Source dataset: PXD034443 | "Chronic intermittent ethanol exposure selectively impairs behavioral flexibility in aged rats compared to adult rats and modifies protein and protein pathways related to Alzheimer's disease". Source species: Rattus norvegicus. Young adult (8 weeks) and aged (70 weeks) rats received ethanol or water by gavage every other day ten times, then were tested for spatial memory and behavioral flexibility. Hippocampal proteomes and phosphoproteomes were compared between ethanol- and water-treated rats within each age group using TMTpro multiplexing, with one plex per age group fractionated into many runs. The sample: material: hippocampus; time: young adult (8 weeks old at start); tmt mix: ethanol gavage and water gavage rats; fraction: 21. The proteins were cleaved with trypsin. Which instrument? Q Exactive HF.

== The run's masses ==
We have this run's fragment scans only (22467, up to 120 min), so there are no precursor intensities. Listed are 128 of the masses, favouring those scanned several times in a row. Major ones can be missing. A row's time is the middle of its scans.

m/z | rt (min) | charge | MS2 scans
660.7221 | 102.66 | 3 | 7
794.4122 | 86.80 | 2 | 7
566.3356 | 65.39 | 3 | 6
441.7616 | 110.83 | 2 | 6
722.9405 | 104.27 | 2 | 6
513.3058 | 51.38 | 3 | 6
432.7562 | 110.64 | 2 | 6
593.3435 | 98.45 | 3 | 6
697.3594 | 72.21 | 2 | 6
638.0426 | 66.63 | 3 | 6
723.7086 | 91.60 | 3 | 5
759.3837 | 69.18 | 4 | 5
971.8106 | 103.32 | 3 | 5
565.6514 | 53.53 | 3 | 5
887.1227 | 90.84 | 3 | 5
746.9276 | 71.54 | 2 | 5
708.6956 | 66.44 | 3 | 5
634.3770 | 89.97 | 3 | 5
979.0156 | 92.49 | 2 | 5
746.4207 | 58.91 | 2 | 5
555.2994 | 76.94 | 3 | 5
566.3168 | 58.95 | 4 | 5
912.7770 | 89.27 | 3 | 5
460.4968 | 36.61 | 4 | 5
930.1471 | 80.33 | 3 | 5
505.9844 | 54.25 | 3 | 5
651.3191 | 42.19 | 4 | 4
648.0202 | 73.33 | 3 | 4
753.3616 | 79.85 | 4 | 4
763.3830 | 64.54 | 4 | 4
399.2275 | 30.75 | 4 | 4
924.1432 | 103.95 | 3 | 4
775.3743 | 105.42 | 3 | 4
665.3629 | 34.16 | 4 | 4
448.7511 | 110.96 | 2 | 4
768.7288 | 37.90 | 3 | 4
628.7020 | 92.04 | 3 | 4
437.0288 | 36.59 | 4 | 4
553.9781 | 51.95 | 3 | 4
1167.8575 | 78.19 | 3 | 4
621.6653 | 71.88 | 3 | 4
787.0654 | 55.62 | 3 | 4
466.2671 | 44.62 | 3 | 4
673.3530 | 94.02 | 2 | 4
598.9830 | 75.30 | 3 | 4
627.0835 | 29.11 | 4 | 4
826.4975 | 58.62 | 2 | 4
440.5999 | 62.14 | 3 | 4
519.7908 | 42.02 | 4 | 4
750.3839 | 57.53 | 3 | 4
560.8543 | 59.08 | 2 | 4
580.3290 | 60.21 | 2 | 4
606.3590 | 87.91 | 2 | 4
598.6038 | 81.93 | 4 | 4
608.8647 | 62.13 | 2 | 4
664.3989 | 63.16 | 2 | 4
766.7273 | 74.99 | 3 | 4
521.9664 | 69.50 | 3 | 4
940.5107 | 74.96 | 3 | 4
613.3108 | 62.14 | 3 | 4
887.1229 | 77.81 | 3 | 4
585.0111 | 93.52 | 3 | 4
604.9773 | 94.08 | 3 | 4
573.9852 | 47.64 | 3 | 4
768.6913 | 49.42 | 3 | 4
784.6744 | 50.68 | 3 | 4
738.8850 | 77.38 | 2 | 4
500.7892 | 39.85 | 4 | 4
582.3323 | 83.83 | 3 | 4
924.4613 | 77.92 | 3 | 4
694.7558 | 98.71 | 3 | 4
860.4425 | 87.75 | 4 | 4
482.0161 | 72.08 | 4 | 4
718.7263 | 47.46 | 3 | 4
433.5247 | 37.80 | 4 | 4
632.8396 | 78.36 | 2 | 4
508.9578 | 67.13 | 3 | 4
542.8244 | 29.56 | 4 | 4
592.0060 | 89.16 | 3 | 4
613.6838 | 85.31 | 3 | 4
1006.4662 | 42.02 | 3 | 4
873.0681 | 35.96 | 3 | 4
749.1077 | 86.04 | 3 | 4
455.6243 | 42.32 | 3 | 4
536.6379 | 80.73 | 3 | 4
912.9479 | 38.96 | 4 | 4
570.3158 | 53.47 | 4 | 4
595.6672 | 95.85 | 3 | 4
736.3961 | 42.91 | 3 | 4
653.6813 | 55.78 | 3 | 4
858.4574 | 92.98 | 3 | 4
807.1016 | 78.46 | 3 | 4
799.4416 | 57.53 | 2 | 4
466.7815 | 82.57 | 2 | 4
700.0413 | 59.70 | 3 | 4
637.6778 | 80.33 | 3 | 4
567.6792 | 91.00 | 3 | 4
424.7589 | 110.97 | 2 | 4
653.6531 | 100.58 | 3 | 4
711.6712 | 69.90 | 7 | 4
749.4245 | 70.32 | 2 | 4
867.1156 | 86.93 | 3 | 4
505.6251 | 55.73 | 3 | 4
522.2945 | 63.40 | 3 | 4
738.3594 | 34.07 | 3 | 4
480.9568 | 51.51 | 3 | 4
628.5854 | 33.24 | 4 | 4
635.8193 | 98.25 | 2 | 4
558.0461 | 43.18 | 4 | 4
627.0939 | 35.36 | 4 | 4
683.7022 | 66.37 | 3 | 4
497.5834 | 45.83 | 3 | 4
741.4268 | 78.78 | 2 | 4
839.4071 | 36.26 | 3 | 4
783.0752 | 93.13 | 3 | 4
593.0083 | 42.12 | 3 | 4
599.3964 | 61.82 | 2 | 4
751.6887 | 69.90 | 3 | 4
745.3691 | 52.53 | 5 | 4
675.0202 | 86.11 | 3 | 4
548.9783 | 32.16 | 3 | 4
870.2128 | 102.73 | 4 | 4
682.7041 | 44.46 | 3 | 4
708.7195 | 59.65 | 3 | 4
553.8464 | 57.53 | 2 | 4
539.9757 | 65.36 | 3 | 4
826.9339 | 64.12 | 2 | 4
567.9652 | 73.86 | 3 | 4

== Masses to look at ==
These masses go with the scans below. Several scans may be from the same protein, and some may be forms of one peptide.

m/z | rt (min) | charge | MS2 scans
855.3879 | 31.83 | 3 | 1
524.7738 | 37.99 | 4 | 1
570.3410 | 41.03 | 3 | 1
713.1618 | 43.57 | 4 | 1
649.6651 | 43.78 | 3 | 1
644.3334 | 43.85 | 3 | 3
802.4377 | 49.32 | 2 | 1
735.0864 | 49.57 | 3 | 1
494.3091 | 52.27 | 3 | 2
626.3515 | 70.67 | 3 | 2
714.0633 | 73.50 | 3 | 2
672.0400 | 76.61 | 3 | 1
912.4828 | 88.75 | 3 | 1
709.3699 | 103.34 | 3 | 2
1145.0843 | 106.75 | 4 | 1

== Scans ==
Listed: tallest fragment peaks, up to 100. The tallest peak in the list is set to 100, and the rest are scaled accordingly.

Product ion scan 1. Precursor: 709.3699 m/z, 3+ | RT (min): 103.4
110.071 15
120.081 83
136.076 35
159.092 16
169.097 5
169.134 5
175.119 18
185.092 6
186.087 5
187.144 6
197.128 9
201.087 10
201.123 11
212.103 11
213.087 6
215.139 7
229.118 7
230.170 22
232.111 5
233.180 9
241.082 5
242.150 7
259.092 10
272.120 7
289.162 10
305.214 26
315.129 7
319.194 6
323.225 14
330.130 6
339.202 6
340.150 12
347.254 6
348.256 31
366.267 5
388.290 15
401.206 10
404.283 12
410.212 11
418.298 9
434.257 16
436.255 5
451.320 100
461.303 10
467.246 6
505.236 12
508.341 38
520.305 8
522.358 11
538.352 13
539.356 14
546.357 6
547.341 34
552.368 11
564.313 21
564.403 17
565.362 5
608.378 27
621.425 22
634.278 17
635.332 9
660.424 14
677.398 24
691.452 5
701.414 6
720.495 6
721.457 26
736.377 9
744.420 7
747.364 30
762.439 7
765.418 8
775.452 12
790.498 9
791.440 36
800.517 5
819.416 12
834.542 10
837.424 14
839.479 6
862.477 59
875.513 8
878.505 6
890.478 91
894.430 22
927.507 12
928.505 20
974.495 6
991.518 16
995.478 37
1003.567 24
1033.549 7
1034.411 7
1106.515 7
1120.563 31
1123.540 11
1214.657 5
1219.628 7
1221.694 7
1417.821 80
Identified fragments:
| m/z | ion |
|---|---|
| 175.12 | y1 +R |
| 289.16 | y2 +N |
| 505.24 | y4 +SE |
| 634.28 | y5 +E |
| 747.36 | y6 +L |
| 894.43 | y7 +F |
| 995.48 | y8 +T |
| 1123.54 | y9 +Q |
| 434.26 | b1 +[+304.2071]-E |
| 547.34 | b2 +L |
| 660.42 | b3 +L |
| 775.45 | b4 +D |
| 890.48 | b5 +D |
| 1003.57 | b6 +L |
| 1106.52 | y9-NH3 |
| 1214.66 | b8-H2O |
| 120.08 | immonium F |
| 305.21 | intact tag |
Candidate: [+304.2071]-ELLDDLQTFLESENR
Match confidence: 0.99
Next best: none
Source protein: tRNA pseudouridine(55) synthase (Pus10, A0A0G2K0U8)

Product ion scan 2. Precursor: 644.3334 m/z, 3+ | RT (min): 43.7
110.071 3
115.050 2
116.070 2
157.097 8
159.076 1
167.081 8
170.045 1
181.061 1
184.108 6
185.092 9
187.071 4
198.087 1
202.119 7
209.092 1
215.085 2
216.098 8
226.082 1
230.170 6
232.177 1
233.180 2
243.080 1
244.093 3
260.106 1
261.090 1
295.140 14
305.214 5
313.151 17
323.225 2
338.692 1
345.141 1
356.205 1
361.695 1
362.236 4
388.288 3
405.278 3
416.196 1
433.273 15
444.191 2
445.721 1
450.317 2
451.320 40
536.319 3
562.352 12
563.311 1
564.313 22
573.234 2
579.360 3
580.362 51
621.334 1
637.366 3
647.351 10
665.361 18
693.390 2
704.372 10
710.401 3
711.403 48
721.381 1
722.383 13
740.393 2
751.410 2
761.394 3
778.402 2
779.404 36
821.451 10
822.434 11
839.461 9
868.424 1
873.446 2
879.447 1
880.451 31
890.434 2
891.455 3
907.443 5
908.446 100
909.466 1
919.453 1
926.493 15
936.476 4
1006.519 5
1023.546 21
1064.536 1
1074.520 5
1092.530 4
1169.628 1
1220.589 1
Identified fragments:
| m/z | ion |
|---|---|
| 451.32 | y1 +K[+304.2071] |
| 580.36 | y2 +E |
| 711.40 | y3 +M |
| 356.21 | y3²⁺ |
| 839.46 | y4 +Q |
| 926.49 | y5 +S |
| 1023.55 | y6 +P |
| 362.24 | b1 +[+304.2071]-G |
| 433.27 | b2 +A |
| 564.31 | b3 +M |
| 665.36 | b4 +T |
| 722.38 | b5 +G |
| 779.40 | b6 +G |
| 908.45 | b7 +E |
| 1092.53 | b9 +PS |
| 1220.59 | b10 +Q |
| 562.35 | y2-H2O |
| 693.39 | y3-H2O |
| 821.45 | y4-H2O |
| 822.43 | y4-NH3 |
| 909.47 | y5-NH3 |
| 1006.52 | y6-NH3 |
| 647.35 | b4-H2O |
| 704.37 | b5-H2O |
| 761.39 | b6-H2O |
| 890.43 | b7-H2O |
| 1074.52 | b9-H2O |
| 405.28 | a2 |
| 536.32 | a3 |
| 637.37 | a4 |
| 751.41 | a6 |
| 880.45 | a7 |
| 1064.54 | a9 |
| 115.05 | internal GG |
| 157.10 | internal PS-CO |
| 159.08 | internal TG |
| 167.08 | internal PS-H2O |
| 185.09 | internal PS |
| 187.07 | internal GE |
| 198.09 | internal SQ-H2O |
| 216.10 | internal SQ |
| 226.08 | internal GGE-H2O |
| 243.08 | internal ME-H2O |
| 244.09 | internal GGE |
| 260.11 | internal QM |
| 261.09 | internal ME |
| 295.14 | internal PSQ-H2O |
| 313.15 | internal PSQ |
| 345.14 | internal TGGE |
| 444.19 | internal PSQM |
| 573.23 | internal PSQME |
| 305.21 | intact tag |
Candidate: [+304.2071]-GAMTGGEPSQMEK[+304.2071]
Match confidence: 0.99
Next best: none
Source protein: MAP7 domain-containing protein 2 (Map7d2, D4A4L4)

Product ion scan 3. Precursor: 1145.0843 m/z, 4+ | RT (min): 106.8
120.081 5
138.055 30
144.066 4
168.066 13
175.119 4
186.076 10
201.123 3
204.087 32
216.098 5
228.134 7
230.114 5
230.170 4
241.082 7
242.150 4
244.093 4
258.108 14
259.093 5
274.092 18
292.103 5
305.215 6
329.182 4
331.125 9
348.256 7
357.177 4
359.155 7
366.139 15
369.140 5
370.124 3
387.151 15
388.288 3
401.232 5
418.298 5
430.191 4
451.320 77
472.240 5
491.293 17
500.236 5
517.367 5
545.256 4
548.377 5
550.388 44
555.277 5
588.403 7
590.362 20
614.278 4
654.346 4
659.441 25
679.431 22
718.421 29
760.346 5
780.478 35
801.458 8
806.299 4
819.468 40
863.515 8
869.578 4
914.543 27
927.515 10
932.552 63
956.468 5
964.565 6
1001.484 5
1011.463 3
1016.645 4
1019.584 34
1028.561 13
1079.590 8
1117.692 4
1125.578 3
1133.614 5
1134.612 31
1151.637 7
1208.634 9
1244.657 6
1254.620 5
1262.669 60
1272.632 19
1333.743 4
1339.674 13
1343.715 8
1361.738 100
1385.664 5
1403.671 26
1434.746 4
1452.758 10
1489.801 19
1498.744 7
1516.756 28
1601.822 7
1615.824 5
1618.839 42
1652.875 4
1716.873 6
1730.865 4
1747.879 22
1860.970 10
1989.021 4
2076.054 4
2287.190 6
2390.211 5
Identified fragments:
| m/z | ion |
|---|---|
| 451.32 | y1 +K[+304.2071] |
| 550.39 | y2 +V |
| 679.43 | y3 +E |
| 780.48 | y4 +T |
| 927.52 | y5 +M[+15.9949] |
| 1028.56 | y6 +T |
| 1272.63 | y8 +ED |
| 1403.67 | y9 +M |
| 1516.76 | y10 +L |
| 1615.82 | y11 +V |
| 1716.87 | y12 +T |
| 2287.19 | y17 |
| 491.29 | b1 +[+304.2071]-W |
| 590.36 | b2 +V |
| 718.42 | b3 +Q |
| 819.47 | b4 +T |
| 932.55 | b5 +L |
| 1019.58 | b6 +S |
| 1134.61 | b7 +D |
| 1262.67 | b8 +Q |
| 1361.74 | b9 +V |
| 1489.80 | b10 +Q |
| 1618.84 | b11 +E |
| 1747.88 | b12 +E |
| 1860.97 | b13 +L |
| 1989.02 | b14 +Q |
| 2076.05 | b15 +S |
| 2390.21 | b18 +SQV |
| 863.52 | y5-CH4SO |
| 964.57 | y6-CH4SO |
| 1079.59 | y7-CH4SO |
| 1125.58 | y7-H2O |
| 1208.63 | y8-CH4SO |
| 1254.62 | y8-H2O |
| 1339.67 | y9-CH4SO |
| 1385.66 | y9-H2O |
| 1452.76 | y10-CH4SO |
| 1498.74 | y10-H2O |
| 1652.88 | y12-CH4SO |
| 801.46 | b4-H2O |
| 914.54 | b5-H2O |
| 1244.66 | b8-H2O |
| 1601.82 | b11-NH3 |
| 1730.87 | b12-NH3 |
| 1333.74 | a9 |
| 201.12 | internal LS |
| 216.10 | internal QS |
| 228.13 | internal VQ |
| 230.11 | internal QT |
| 241.08 | internal EE-H2O |
| 242.15 | internal LQ |
| 244.09 | internal DQ |
| 258.11 | internal QE |
| 259.09 | internal EE |
| 329.18 | internal VQT |
| 331.13 | internal SDQ |
| 357.18 | internal VQE |
| 359.16 | internal TQE |
| 369.14 | internal QEE-H2O |
| 387.15 | internal QEE |
| 430.19 | internal SDQV |
| 472.24 | internal TQEL |
| 500.24 | internal QEEL |
| 305.22 | intact tag |
Candidate: [+304.2071]-WVQTLSDQVQEELQSSQVTQELTVLMEDTM[+15.9949]TEVK[+304.2071]
Match confidence: 0.99
Next best: none
Source protein: Apolipoprotein E (Apoe, P02650)

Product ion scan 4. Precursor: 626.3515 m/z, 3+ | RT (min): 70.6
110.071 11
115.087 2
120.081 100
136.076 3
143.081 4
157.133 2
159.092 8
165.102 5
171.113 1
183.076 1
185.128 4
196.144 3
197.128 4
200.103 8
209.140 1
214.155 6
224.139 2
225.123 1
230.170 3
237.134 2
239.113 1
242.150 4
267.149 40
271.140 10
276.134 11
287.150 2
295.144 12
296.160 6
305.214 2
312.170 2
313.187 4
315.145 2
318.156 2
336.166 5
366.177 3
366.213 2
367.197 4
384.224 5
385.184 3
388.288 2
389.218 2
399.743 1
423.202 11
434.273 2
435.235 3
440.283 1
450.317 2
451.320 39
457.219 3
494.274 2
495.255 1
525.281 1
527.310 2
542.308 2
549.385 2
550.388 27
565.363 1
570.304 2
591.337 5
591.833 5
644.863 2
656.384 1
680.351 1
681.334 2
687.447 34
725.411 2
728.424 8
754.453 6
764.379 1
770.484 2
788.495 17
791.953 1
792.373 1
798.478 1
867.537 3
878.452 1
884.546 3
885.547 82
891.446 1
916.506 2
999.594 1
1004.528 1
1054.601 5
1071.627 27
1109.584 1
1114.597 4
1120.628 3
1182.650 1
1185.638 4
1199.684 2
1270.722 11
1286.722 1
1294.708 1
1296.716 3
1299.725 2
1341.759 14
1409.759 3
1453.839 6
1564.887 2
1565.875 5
Identified fragments:
| m/z | ion |
|---|---|
| 451.32 | y1 +K[+304.2071] |
| 550.39 | y2 +V |
| 687.45 | y3 +H |
| 788.50 | y4 +T |
| 885.55 | y5 +P |
| 1071.63 | y6 +W |
| 1199.68 | y7 +Q |
| 1270.72 | y8 +A |
| 1341.76 | y9 +A |
| 791.95 | y11²⁺ +QL |
| 295.14 | b2 +FF |
| 423.20 | b3 +Q |
| 770.48 | y4-H2O |
| 867.54 | y5-H2O |
| 434.27 | y5-H2O²⁺ |
| 1054.60 | y6-NH3 |
| 527.31 | y6-H2O²⁺ |
| 1182.65 | y7-NH3 |
| 591.34 | y7-H2O²⁺ |
| 591.83 | y7-NH3²⁺ |
| 1564.89 | y11-H2O |
| 1565.88 | y11-NH3 |
| 267.15 | a2 |
| 115.09 | internal AA-CO |
| 143.08 | internal AA |
| 157.13 | internal LA-CO |
| 185.13 | internal LA |
| 200.10 | internal AQ |
| 209.14 | internal HV-CO |
| 214.16 | internal QL-CO |
| 237.13 | internal HV |
| 239.11 | internal TH |
| 242.15 | internal QL |
| 271.14 | internal AAQ |
| 276.13 | internal FQ |
| 287.15 | internal QW-CO |
| 313.19 | internal QLA |
| 315.15 | internal QW |
| 318.16 | internal PTH-H2O |
| 336.17 | internal PTH |
| 384.22 | internal QLAA |
| 385.18 | internal WPT |
| 389.22 | internal FQL |
| 435.24 | internal PTHV |
| 457.22 | internal AAQW |
| 110.07 | immonium H |
| 120.08 | immonium F |
| 159.09 | immonium W |
| 305.21 | intact tag |
Candidate: FFQLAAQWPTHVK[+304.2071]
Match confidence: 0.99
Next best: none
Source protein: Phosphofurin acidic cluster sorting protein 1 (Pacs1, O88588)

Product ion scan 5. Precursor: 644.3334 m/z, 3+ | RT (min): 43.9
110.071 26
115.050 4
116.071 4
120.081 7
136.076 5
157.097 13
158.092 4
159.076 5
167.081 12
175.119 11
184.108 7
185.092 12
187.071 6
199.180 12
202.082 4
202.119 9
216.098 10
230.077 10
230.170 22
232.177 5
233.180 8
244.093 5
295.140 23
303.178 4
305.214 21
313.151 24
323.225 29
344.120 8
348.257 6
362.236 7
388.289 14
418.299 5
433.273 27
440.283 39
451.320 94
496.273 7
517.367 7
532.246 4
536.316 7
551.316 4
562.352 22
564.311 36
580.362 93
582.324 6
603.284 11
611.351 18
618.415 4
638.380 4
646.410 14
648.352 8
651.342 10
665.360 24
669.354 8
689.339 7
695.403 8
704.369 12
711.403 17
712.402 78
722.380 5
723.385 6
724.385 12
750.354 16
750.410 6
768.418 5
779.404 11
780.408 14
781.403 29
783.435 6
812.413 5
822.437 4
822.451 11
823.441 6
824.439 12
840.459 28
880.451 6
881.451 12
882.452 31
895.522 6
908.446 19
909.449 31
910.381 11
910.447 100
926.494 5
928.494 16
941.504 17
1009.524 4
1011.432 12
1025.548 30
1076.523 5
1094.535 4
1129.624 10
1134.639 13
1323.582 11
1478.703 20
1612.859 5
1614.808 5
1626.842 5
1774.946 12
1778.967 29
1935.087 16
Same precursor as scan 2 and at about the same time. Recurring here: that scan's b4, b5, b6, b7, y1, y2, y3 and y5.
Identified fragments:
| m/z | ion |
|---|---|
| 451.32 | y1 +K[+304.2071] |
| 580.36 | y2 +E |
| 711.40 | y3 +M |
| 926.49 | y5 +SQ |
| 362.24 | b1 +[+304.2071]-G |
| 433.27 | b2 +A |
| 564.31 | b3 +M |
| 665.36 | b4 +T |
| 722.38 | b5 +G |
| 779.40 | b6 +G |
| 908.45 | b7 +E |
| 562.35 | y2-H2O |
| 822.44 | y4-NH3 |
| 704.37 | b5-H2O |
| 536.32 | a3 |
| 880.45 | a7 |
| 216.10 | internal TGG |
| 244.09 | internal GGE |
| 295.14 | internal PSQ-H2O |
| 313.15 | internal PSQ |
| 305.21 | intact tag |
Candidate: [+304.2071]-GAMTGGEPSQMEK[+304.2071]
Match confidence: 0.99
Next best: none
Source protein: MAP7 domain-containing protein 2 (Map7d2, D4A4L4)

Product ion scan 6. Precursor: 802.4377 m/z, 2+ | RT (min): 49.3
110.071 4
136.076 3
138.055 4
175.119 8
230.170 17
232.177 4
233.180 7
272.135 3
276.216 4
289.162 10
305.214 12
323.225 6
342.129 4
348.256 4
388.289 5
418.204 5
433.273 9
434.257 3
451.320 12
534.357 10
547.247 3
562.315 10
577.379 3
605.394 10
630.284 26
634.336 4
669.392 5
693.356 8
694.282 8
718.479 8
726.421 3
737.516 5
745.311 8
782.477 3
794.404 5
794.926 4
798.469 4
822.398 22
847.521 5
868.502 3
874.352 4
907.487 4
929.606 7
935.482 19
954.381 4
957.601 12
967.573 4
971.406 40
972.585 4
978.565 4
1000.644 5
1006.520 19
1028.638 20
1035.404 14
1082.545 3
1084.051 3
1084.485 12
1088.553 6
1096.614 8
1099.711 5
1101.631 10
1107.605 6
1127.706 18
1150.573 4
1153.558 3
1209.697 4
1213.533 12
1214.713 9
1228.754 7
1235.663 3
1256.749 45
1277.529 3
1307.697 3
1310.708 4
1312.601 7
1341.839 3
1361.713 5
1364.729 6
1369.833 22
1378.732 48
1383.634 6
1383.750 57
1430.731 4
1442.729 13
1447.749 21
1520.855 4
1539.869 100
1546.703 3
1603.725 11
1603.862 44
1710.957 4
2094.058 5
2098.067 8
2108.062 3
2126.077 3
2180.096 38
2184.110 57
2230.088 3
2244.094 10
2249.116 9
Identified fragments:
| m/z | ion |
|---|---|
| 451.32 | y1 +K[+304.2071] |
| 669.39 | y3 +AM[+15.9949] |
| 782.48 | y4 +L |
| 433.27 | b1 +[+304.2071]-Q |
| 562.32 | b2 +E |
| 693.36 | b3 +M |
| 822.40 | b4 +E |
| 935.48 | b5 +L |
| 1006.52 | b6 +A |
| 1153.56 | b7 +M[+15.9949] |
| 534.36 | y2-CH4SO |
| 605.39 | y3-CH4SO |
| 718.48 | y4-CH4SO |
| 847.52 | y5-CH4SO |
| 978.57 | y6-CH4SO |
| 1107.61 | y7-CH4SO |
| 794.40 | a4 |
| 907.49 | a5 |
| 1603.86 | prec |
| 305.21 | intact tag |
Candidate: [+304.2071]-QEMELAM[+15.9949]K[+304.2071]
Match confidence: 0.90
Next best: none
Source protein: Protein RUFY3 (Rufy3, Q5FVJ0)

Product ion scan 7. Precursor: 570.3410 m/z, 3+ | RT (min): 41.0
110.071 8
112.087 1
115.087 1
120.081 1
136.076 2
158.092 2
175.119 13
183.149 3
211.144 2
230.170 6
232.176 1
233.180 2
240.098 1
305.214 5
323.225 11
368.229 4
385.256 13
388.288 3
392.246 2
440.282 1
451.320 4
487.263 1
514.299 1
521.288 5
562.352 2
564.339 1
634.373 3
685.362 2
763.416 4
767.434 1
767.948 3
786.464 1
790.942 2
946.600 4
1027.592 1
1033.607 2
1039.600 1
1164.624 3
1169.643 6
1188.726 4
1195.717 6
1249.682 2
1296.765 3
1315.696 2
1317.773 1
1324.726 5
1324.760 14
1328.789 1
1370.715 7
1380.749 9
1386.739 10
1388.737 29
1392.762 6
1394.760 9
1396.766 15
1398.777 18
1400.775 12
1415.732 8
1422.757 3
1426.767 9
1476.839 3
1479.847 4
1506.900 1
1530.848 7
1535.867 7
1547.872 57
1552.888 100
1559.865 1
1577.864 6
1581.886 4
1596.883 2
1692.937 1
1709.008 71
Identified fragments:
| m/z | ion |
|---|---|
| 175.12 | y1 +R |
| 385.26 | y3 +PL |
| 514.30 | y4 +E |
| 946.60 | y5 +K[+304.2071] |
| 1188.73 | y7 +LE |
| 1317.77 | y8 +E |
| 392.25 | b1 +[+304.2071]-S |
| 521.29 | b2 +E |
| 634.37 | b3 +L |
| 763.42 | b4 +E |
| 1195.72 | b5 +K[+304.2071] |
| 1324.76 | b6 +E |
| 767.95 | b8²⁺ +PL |
| 158.09 | y1-NH3 |
| 368.23 | y3-NH3 |
| 1296.77 | a6 |
| 564.34 | prec-H2O³⁺ |
| 1709.01 | prec |
| 112.09 | immonium R-NH3 |
| 305.21 | intact tag |
Candidate: [+304.2071]-SELEK[+304.2071]EPLR
Match confidence: 0.90
Next best: none
Source protein: Pleckstrin homology domain containing A1 (Plekha1, A0A8I5ZUX8)

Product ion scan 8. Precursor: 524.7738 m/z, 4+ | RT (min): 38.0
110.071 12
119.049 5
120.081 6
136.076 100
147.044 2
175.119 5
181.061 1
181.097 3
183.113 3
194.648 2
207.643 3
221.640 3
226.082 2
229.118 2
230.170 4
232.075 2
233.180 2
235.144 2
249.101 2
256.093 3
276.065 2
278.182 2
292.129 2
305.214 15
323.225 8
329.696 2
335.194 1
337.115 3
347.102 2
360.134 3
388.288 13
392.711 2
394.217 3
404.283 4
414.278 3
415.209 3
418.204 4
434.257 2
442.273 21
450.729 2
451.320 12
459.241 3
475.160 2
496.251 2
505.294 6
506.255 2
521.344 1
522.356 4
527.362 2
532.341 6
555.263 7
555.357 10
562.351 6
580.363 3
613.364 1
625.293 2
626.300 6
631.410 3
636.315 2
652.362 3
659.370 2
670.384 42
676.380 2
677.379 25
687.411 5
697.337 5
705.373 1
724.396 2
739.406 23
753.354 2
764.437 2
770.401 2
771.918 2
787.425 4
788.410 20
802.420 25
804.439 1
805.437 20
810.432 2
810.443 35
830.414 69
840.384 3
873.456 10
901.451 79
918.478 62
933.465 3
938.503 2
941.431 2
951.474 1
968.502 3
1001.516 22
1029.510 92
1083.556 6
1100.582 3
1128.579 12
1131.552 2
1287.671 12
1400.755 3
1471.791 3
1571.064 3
Identified fragments:
| m/z | ion |
|---|---|
| 451.32 | y1 +K[+304.2071] |
| 580.36 | y2 +E |
| 677.38 | y3 +N[-17.0265] |
| 805.44 | y4 +Q |
| 968.50 | y5 +Y |
| 442.27 | b1 +[+304.2071]-H |
| 221.64 | b1²⁺ |
| 555.36 | b2 +I |
| 278.18 | b2²⁺ |
| 670.38 | b3 +D |
| 830.41 | b4 +C[+57.0215] |
| 901.45 | b5 +A |
| 1029.51 | b6 +Q |
| 1128.58 | b7 +V |
| 562.35 | y2-H2O |
| 659.37 | y3-H2O |
| 787.43 | y4-H2O |
| 788.41 | y4-NH3 |
| 394.22 | y4-H2O²⁺ |
| 951.47 | y5-NH3 |
| 506.26 | b6-H2O²⁺ |
| 414.28 | a1 |
| 527.36 | a2 |
| 802.42 | a4 |
| 873.46 | a5 |
| 1001.52 | a6 |
| 1100.58 | a7 |
| 226.08 | internal QN[-17.0265] |
| 229.12 | internal ID |
| 232.08 | internal C[+57.0215]A |
| 276.07 | internal DC[+57.0215] |
| 292.13 | internal YQ |
| 347.10 | internal DC[+57.0215]A |
| 360.13 | internal C[+57.0215]AQ |
| 475.16 | internal DC[+57.0215]AQ |
| 110.07 | immonium H |
| 136.08 | immonium Y |
| 305.21 | intact tag |
Candidate: [+304.2071]-HIDC[+57.0215]AQVYQN[-17.0265]EK[+304.2071]
Match confidence: 0.75
Next best: another sequence or form, 0.25
Source protein: Aldo-keto reductase family 1 member B1 (Akr1b1, P07943), if the peptide is right

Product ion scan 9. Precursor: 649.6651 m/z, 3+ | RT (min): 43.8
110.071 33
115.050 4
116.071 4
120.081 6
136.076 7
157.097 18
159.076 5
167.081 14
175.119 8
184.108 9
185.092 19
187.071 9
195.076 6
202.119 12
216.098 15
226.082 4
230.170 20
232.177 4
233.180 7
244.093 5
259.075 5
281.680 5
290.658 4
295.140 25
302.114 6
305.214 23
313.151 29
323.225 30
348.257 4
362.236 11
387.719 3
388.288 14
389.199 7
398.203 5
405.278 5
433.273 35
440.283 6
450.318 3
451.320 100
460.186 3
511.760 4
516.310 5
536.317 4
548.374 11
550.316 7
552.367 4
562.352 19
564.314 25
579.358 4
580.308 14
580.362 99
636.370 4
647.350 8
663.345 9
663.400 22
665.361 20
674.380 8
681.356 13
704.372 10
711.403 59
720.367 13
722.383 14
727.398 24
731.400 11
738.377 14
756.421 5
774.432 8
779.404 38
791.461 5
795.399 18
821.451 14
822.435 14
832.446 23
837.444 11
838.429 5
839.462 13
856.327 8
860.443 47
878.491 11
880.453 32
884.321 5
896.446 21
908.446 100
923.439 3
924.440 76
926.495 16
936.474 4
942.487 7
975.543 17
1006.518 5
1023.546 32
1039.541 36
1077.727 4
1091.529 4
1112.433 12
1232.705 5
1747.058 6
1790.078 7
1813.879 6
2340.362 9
Relative to scan 2, this peptide measures about 16.00 Da heavier. Shared peaks include scan 2's b1, b2, y1, y2, y3, y4, y5 and y6. Moved by the same mass: that scan's b3 to 580.31, b4 to 681.36, b5 to 738.38, b6 to 795.40, b7 to 924.44.
Identified fragments:
| m/z | ion |
|---|---|
| 451.32 | y1 +K[+304.2071] |
| 580.36 | y2 +E |
| 711.40 | y3 +M |
| 839.46 | y4 +Q |
| 926.50 | y5 +S |
| 1023.55 | y6 +P |
| 362.24 | b1 +[+304.2071]-G |
| 433.27 | b2 +A |
| 580.31 | b3 +M[+15.9949] |
| 681.36 | b4 +T |
| 738.38 | b5 +G |
| 795.40 | b6 +G |
| 924.44 | b7 +E |
| 562.35 | y2-H2O |
| 281.68 | y2-H2O²⁺ |
| 821.45 | y4-H2O |
| 822.44 | y4-NH3 |
| 1006.52 | y6-NH3 |
| 516.31 | b3-CH4SO |
| 663.35 | b4-H2O |
| 674.38 | b5-CH4SO |
| 720.37 | b5-H2O |
| 731.40 | b6-CH4SO |
| 860.44 | b7-CH4SO |
| 405.28 | a2 |
| 896.45 | a7 |
| 216.10 | internal TGG |
| 226.08 | internal GGE-H2O |
| 244.09 | internal GGE |
| 295.14 | internal PSQ-H2O |
| 313.15 | internal PSQ |
| 305.21 | intact tag |
Candidate: [+304.2071]-GAM[+15.9949]TGGEPSQMEK[+304.2071]
Match confidence: 0.99
Next best: none
Source protein: MAP7 domain-containing protein 2 (Map7d2, D4A4L4)

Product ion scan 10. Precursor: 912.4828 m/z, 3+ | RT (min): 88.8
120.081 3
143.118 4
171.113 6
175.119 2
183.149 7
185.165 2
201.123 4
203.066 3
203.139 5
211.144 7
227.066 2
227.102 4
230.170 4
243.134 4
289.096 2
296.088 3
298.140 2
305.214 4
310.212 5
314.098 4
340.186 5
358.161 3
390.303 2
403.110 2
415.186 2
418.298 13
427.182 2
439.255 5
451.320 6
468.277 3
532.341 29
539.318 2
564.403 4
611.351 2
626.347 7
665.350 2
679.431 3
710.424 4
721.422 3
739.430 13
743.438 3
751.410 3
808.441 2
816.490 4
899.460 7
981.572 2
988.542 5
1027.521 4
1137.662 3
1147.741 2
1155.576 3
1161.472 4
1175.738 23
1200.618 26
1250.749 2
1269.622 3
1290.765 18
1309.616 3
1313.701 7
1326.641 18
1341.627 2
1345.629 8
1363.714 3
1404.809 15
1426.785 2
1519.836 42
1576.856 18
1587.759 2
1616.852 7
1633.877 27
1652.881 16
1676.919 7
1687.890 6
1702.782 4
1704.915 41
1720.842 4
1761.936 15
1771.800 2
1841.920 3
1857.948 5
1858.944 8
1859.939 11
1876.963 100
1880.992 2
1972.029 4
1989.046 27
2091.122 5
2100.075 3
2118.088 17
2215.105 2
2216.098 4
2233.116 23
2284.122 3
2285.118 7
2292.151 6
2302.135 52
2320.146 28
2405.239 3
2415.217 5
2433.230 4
Identified fragments:
| m/z | ion |
|---|---|
| 203.14 | y2 +AL |
| 418.30 | b1 +[+304.2071]-L |
| 532.34 | b2 +N |
| 743.44 | b4 +PN |
| 1175.74 | b5 +K[+304.2071] |
| 1290.77 | b6 +D |
| 1404.81 | b7 +N |
| 1519.84 | b8 +D |
| 1576.86 | b9 +G |
| 1633.88 | b10 +G |
| 1704.92 | b11 +A |
| 1761.94 | b12 +G |
| 1876.96 | b13 +D |
| 751.41 | b8-H2O²⁺ |
| 1616.85 | b10-NH3 |
| 808.44 | b10-H2O²⁺ |
| 1687.89 | b11-NH3 |
| 1858.94 | b13-H2O |
| 1859.94 | b13-NH3 |
| 1972.03 | b14-H2O |
| 2216.10 | b16-H2O |
| 390.30 | a1 |
| 1147.74 | a5 |
| 1676.92 | a11 |
| 143.12 | internal VA-CO |
| 171.11 | internal VA |
| 201.12 | internal SL |
| 203.07 | internal DS |
| 243.13 | internal LE |
| 358.16 | internal DLE |
| 305.21 | intact tag |
Candidate: [+304.2071]-LNPNK[+304.2071]DNDGGAGDLEDSLVAL
Match confidence: 0.99
Next best: none
Source protein: Protein phosphatase 1B (Ppm1b, P35815)

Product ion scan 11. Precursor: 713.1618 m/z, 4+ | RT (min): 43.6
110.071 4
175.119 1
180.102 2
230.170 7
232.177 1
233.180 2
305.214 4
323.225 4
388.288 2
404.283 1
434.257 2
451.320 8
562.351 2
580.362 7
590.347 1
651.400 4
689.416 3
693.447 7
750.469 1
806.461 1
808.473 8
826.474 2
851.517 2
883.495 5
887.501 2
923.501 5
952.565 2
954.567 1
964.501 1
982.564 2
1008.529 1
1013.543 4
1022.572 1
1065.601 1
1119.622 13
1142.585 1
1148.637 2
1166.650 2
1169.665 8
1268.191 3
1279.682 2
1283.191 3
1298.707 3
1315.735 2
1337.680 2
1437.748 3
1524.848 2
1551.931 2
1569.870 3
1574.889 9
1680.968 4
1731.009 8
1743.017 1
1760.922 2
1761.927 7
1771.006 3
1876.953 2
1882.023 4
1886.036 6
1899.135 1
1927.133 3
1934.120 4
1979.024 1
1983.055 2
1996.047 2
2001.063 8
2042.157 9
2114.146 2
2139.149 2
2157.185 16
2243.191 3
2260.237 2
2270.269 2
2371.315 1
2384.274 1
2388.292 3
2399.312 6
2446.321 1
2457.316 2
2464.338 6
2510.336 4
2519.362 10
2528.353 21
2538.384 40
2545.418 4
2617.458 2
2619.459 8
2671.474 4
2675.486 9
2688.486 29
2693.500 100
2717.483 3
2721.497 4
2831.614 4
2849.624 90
Identified fragments:
| m/z | ion |
|---|---|
| 451.32 | y1 +K[+304.2071] |
| 580.36 | y2 +E |
| 693.45 | y3 +I |
| 808.47 | y4 +D |
| 923.50 | y5 +D |
| 1022.57 | y6 +V |
| 1119.62 | y7 +P |
| 1551.93 | y8 +K[+304.2071] |
| 1680.97 | y9 +E |
| 434.26 | b1 +[+304.2071]-E |
| 1169.67 | b5 |
| 1298.71 | b6 +E |
| 1731.01 | b7 +K[+304.2071] |
| 1927.13 | b9 +PV |
| 2042.16 | b10 +D |
| 2157.19 | b11 +D |
| 2270.27 | b12 +I |
| 2399.31 | b13 +E |
| 562.35 | y2-H2O |
| 1899.14 | a9 |
| 2371.32 | a13 |
| 2849.62 | prec |
| 305.21 | intact tag |
Candidate: [+304.2071]-EK[+304.2071]TSDEK[+304.2071]PVDDIEK[+304.2071]
Match confidence: 0.99
Next best: none
Source protein: Large ribosomal subunit protein uL1m (Mrpl1, D3ZFE9)

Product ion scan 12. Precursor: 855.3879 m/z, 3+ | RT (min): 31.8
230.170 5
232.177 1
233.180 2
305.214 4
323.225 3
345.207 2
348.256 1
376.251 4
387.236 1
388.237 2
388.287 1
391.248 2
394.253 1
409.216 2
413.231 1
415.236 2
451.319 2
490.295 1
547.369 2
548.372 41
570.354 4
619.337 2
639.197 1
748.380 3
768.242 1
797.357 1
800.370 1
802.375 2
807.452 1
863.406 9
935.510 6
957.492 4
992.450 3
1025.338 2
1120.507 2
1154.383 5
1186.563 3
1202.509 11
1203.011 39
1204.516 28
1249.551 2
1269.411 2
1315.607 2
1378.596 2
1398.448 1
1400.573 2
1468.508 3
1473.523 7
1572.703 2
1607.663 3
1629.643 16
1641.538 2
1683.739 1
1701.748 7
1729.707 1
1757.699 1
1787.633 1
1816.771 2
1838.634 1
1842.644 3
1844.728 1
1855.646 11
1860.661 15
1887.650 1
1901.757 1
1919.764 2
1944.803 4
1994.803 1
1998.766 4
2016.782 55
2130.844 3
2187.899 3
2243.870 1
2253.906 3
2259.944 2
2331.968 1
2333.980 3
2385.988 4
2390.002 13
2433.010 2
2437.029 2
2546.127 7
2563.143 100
Identified fragments:
| m/z | ion |
|---|---|
| 451.32 | y1 +K[+304.2071] |
| 548.37 | y2 +P |
| 807.45 | y5 +SGD |
| 935.51 | y7 +GA |
| 1186.56 | y10 +GGD[+21.9819] |
| 1315.61 | y11 +E |
| 1572.70 | y13 +QE |
| 1701.75 | y14 +E |
| 1816.77 | y15 +D |
| 376.25 | b1 +[+304.2071]-A |
| 490.30 | b2 +N |
| 619.34 | b3 +E |
| 748.38 | b4 +E |
| 863.41 | b5 +D |
| 992.45 | b6 +E |
| 1120.51 | b7 +Q |
| 1249.55 | b8 +E |
| 1378.60 | b9 +E |
| 1629.64 | b12 +GGD[+21.9819] |
| 1757.70 | b14 +GA |
| 1844.73 | b15 +S |
| 1901.76 | b16 +G |
| 2016.78 | b17 +D |
| 1683.74 | y14-H2O |
| 1998.77 | b17-H2O |
| 348.26 | a1 |
| 1729.71 | a14 |
| 305.21 | intact tag |
Candidate: [+304.2071]-ANEEDEQEEGGDGASGDPK[+304.2071] + a sodium ion in place of a proton (+21.982 Da) (site open)
Match confidence: 0.90
Next best: none
Source protein: 28 kDa heat- and acid-stable phosphoprotein (Pdap1, Q62785)

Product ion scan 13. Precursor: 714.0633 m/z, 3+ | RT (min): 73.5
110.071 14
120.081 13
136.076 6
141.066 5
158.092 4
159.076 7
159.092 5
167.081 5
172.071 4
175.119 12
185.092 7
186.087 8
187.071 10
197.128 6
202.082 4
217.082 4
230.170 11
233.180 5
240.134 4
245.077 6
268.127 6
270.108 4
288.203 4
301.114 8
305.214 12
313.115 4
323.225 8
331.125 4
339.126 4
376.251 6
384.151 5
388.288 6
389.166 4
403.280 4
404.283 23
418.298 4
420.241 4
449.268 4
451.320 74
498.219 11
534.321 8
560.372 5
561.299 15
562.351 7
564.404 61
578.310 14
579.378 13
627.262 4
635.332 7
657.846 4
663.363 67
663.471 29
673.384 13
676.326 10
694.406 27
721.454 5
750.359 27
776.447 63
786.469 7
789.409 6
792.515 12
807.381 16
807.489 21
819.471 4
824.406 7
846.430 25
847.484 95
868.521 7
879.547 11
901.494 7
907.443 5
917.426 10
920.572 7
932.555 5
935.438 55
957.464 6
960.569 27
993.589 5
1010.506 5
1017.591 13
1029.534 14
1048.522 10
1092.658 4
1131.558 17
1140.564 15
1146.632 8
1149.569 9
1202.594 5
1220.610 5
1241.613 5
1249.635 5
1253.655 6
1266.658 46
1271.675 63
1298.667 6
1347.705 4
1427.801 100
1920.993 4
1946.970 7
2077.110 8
Identified fragments:
| m/z | ion |
|---|---|
| 451.32 | y1 +K[+304.2071] |
| 579.38 | y2 +Q |
| 694.41 | y3 +D |
| 807.49 | y4 +L |
| 920.57 | y5 +I |
| 1092.66 | y7 +TA |
| 449.27 | b2 +[+304.2071]-GS |
| 578.31 | b3 +E |
| 635.33 | b4 +G |
| 750.36 | b5 +D |
| 807.38 | b6 +G |
| 935.44 | b7 +Q |
| 1048.52 | b8 +I |
| 1149.57 | b9 +T |
| 1220.61 | b10 +A |
| 562.35 | y2-NH3 |
| 917.43 | b7-H2O |
| 1131.56 | b9-H2O |
| 1202.59 | b10-H2O |
| 907.44 | a7 |
| 301.11 | internal DGQ |
| 305.21 | intact tag |
Candidate: [+304.2071]-GSEGDGQITAILDQK[+304.2071]
Match confidence: 0.99
Next best: none
Source protein: Protein RUFY3 (Rufy3, Q5FVJ0)

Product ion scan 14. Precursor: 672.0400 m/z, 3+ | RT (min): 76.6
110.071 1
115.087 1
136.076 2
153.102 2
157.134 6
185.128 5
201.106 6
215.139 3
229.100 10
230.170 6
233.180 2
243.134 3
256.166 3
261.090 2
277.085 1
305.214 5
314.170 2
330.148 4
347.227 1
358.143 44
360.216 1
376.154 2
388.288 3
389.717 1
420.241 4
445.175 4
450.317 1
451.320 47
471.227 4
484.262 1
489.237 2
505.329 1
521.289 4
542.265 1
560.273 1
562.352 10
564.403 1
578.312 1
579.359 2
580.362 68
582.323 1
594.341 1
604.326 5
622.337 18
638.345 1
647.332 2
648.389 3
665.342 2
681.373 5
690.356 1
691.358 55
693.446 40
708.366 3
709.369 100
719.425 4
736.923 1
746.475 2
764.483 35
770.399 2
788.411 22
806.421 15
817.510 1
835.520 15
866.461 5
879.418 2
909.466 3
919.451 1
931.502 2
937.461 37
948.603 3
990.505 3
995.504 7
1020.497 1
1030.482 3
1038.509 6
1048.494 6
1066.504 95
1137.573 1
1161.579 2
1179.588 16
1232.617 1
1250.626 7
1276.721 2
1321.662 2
Identified fragments:
| m/z | ion |
|---|---|
| 451.32 | y1 +K[+304.2071] |
| 580.36 | y2 +E |
| 693.45 | y3 +L |
| 347.23 | y3²⁺ |
| 764.48 | y4 +A |
| 835.52 | y5 +A |
| 948.60 | y6 +L |
| 420.24 | b1 +[+304.2071]-D |
| 521.29 | b2 +T |
| 622.34 | b3 +T |
| 709.37 | b4 +S |
| 806.42 | b5 +P |
| 937.46 | b6 +M |
| 1066.50 | b7 +E |
| 1179.59 | b8 +L |
| 1250.63 | b9 +A |
| 1321.66 | b10 +A |
| 562.35 | y2-H2O |
| 746.48 | y4-H2O |
| 817.51 | y5-H2O |
| 604.33 | b3-H2O |
| 691.36 | b4-H2O |
| 788.41 | b5-H2O |
| 919.45 | b6-H2O |
| 1048.49 | b7-H2O |
| 1161.58 | b8-H2O |
| 1232.62 | b9-H2O |
| 594.34 | a3 |
| 681.37 | a4 |
| 909.47 | a6 |
| 1038.51 | a7 |
| 157.13 | internal LA-CO |
| 185.13 | internal LA |
| 201.11 | internal PM-CO |
| 215.14 | internal EL-CO |
| 229.10 | internal PM |
| 243.13 | internal EL |
| 256.17 | internal LAA |
| 261.09 | internal ME |
| 314.17 | internal ELA |
| 358.14 | internal PME |
| 445.18 | internal SPME |
| 471.23 | internal PMEL |
| 542.27 | internal PMELA |
| 305.21 | intact tag |
Candidate: [+304.2071]-DTTSPMELAALEK[+304.2071]
Match confidence: 0.99
Next best: none
Source protein: Phosphofurin acidic cluster sorting protein 1 (Pacs1, O88588)

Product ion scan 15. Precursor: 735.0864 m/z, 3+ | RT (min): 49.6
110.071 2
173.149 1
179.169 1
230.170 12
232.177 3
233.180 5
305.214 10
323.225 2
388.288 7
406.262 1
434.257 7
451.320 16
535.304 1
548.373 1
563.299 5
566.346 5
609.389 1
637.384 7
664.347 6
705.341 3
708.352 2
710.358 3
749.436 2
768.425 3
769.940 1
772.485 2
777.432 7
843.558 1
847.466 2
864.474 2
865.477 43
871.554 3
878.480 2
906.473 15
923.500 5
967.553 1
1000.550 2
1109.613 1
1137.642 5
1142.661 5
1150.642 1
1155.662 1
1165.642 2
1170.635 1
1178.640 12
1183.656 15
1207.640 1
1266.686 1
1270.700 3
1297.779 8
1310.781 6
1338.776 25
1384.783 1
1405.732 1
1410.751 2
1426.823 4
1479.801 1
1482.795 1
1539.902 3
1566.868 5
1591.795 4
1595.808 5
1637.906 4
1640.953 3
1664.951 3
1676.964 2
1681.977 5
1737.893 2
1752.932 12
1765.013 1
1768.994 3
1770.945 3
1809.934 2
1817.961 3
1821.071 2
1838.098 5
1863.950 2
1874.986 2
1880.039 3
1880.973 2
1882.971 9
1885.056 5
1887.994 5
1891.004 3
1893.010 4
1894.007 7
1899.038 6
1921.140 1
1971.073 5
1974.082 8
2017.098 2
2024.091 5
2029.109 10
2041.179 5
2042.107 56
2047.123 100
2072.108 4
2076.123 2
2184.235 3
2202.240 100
Identified fragments:
| m/z | ion |
|---|---|
| 451.32 | y1 +K[+304.2071] |
| 566.35 | y2 +D |
| 637.38 | y3 +A |
| 768.43 | y4 +M |
| 865.48 | y5 +P |
| 1297.78 | y6 +K[+304.2071] |
| 1426.82 | y7 +E |
| 1539.90 | y8 +L |
| 1640.95 | y9 +T |
| 434.26 | b1 +[+304.2071]-E |
| 563.30 | b2 +E |
| 664.35 | b3 +T |
| 777.43 | b4 +L |
| 906.47 | b5 +E |
| 1338.78 | b6 +K[+304.2071] |
| 1566.87 | b8 +PM |
| 1637.91 | b9 +A |
| 1752.93 | b10 +D |
| 847.47 | y5-H2O |
| 406.26 | a1 |
| 535.30 | a2 |
| 749.44 | a4 |
| 878.48 | a5 |
| 1310.78 | a6 |
| 772.49 | internal LEK[+304.2071]P |
| 305.21 | intact tag |
Candidate: [+304.2071]-EETLEK[+304.2071]PMADK[+304.2071]
Match confidence: 0.99
Next best: none
Source protein: MAP7 domain-containing protein 2 (Map7d2, D4A4L4)

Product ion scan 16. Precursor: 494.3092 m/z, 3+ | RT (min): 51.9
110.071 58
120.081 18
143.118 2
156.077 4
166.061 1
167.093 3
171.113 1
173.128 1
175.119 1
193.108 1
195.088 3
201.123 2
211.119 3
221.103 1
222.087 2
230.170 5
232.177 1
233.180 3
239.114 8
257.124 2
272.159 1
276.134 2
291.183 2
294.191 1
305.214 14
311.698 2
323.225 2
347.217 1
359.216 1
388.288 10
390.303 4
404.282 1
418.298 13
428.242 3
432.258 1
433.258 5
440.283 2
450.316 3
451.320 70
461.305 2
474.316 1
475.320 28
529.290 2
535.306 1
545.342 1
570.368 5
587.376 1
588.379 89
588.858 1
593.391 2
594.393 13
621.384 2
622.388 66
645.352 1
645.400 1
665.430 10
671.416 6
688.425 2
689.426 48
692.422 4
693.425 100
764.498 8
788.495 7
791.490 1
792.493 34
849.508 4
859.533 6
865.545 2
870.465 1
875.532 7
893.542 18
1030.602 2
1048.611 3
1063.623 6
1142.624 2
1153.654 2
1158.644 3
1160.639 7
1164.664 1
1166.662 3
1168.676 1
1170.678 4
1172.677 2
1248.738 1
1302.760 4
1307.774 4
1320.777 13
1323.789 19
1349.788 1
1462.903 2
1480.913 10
Identified fragments:
| m/z | ion |
|---|---|
| 451.32 | y1 +K[+304.2071] |
| 588.38 | y2 +H |
| 689.43 | y3 +T |
| 788.50 | y4 +V |
| 859.53 | y5 +A |
| 1063.62 | y7 +GF |
| 418.30 | b1 +[+304.2071]-L |
| 475.32 | b2 +G |
| 622.39 | b3 +F |
| 693.43 | b4 +A |
| 792.49 | b5 +V |
| 893.54 | b6 +T |
| 1030.60 | b7 +H |
| 570.37 | y2-H2O |
| 671.42 | y3-H2O |
| 875.53 | b6-H2O |
| 390.30 | a1 |
| 594.39 | a3 |
| 665.43 | a4 |
| 764.50 | a5 |
| 865.55 | a6 |
| 1480.91 | prec |
| 143.12 | internal AV-CO |
| 171.11 | internal AV |
| 173.13 | internal VT-CO |
| 201.12 | internal VT |
| 211.12 | internal TH-CO |
| 221.10 | internal TH-H2O |
| 239.11 | internal TH |
| 272.16 | internal AVT |
| 276.13 | internal GFA |
| 110.07 | immonium H |
| 120.08 | immonium F |
| 305.21 | intact tag |
Candidate: [+304.2071]-LGFAVTHK[+304.2071]
Match confidence: 0.99
Next best: none
Source protein: Interactor protein for cytohesin exchange factors 1 (Ipcef1, Q80VL0)

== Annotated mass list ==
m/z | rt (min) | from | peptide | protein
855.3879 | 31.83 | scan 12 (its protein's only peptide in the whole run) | [+304.2071]-ANEEDEQEEGGDGASGDPK[+304.2071] + a sodium ion in place of a proton (+21.982 Da) (site open) | Pdap1 (rests on one peptide)
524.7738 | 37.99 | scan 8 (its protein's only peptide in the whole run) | [+304.2071]-HIDC[+57.0215]AQVYQN[-17.0265]EK[+304.2071] (uncertain) | Akr1b1, if the peptide is right (rests on one peptide)
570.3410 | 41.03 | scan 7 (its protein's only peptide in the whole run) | [+304.2071]-SELEK[+304.2071]EPLR | Plekha1 (rests on one peptide)
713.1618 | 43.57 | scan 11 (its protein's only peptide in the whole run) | [+304.2071]-EK[+304.2071]TSDEK[+304.2071]PVDDIEK[+304.2071] | Mrpl1 (rests on one peptide)
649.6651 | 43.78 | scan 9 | [+304.2071]-GAM[+15.9949]TGGEPSQMEK[+304.2071] | Map7d2
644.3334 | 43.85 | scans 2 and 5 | [+304.2071]-GAMTGGEPSQMEK[+304.2071] | Map7d2
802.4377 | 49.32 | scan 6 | [+304.2071]-QEMELAM[+15.9949]K[+304.2071] | Rufy3
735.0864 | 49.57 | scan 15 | [+304.2071]-EETLEK[+304.2071]PMADK[+304.2071] | Map7d2
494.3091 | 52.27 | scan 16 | [+304.2071]-LGFAVTHK[+304.2071] | Ipcef1
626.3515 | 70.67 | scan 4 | FFQLAAQWPTHVK[+304.2071] | Pacs1
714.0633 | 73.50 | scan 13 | [+304.2071]-GSEGDGQITAILDQK[+304.2071] | Rufy3
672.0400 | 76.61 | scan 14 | [+304.2071]-DTTSPMELAALEK[+304.2071] | Pacs1
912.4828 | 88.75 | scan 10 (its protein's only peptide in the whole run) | [+304.2071]-LNPNK[+304.2071]DNDGGAGDLEDSLVAL | Ppm1b (rests on one peptide)
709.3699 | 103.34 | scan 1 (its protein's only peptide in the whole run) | [+304.2071]-ELLDDLQTFLESENR | Pus10 (rests on one peptide)
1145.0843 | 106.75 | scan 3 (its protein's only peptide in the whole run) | [+304.2071]-WVQTLSDQVQEELQSSQVTQELTVLMEDTM[+15.9949]TEVK[+304.2071] | Apoe (rests on one peptide)

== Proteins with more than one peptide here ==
- Scans 2, 5, 9 and 15: 2 peptides of MAP7 domain-containing protein 2 (Map7d2, D4A4L4). These scans cover residues 270-282 and 383-393 of its 763 residues.
- Scans 4 and 14: 2 peptides of Phosphofurin acidic cluster sorting protein 1 (Pacs1, O88588). These scans cover residues 425-437 and 936-948 of its 961 residues.
- Scans 6 and 13: 2 peptides of Protein RUFY3 (Rufy3, Q5FVJ0). These scans cover residues 250-264 and 371-378 of its 469 residues.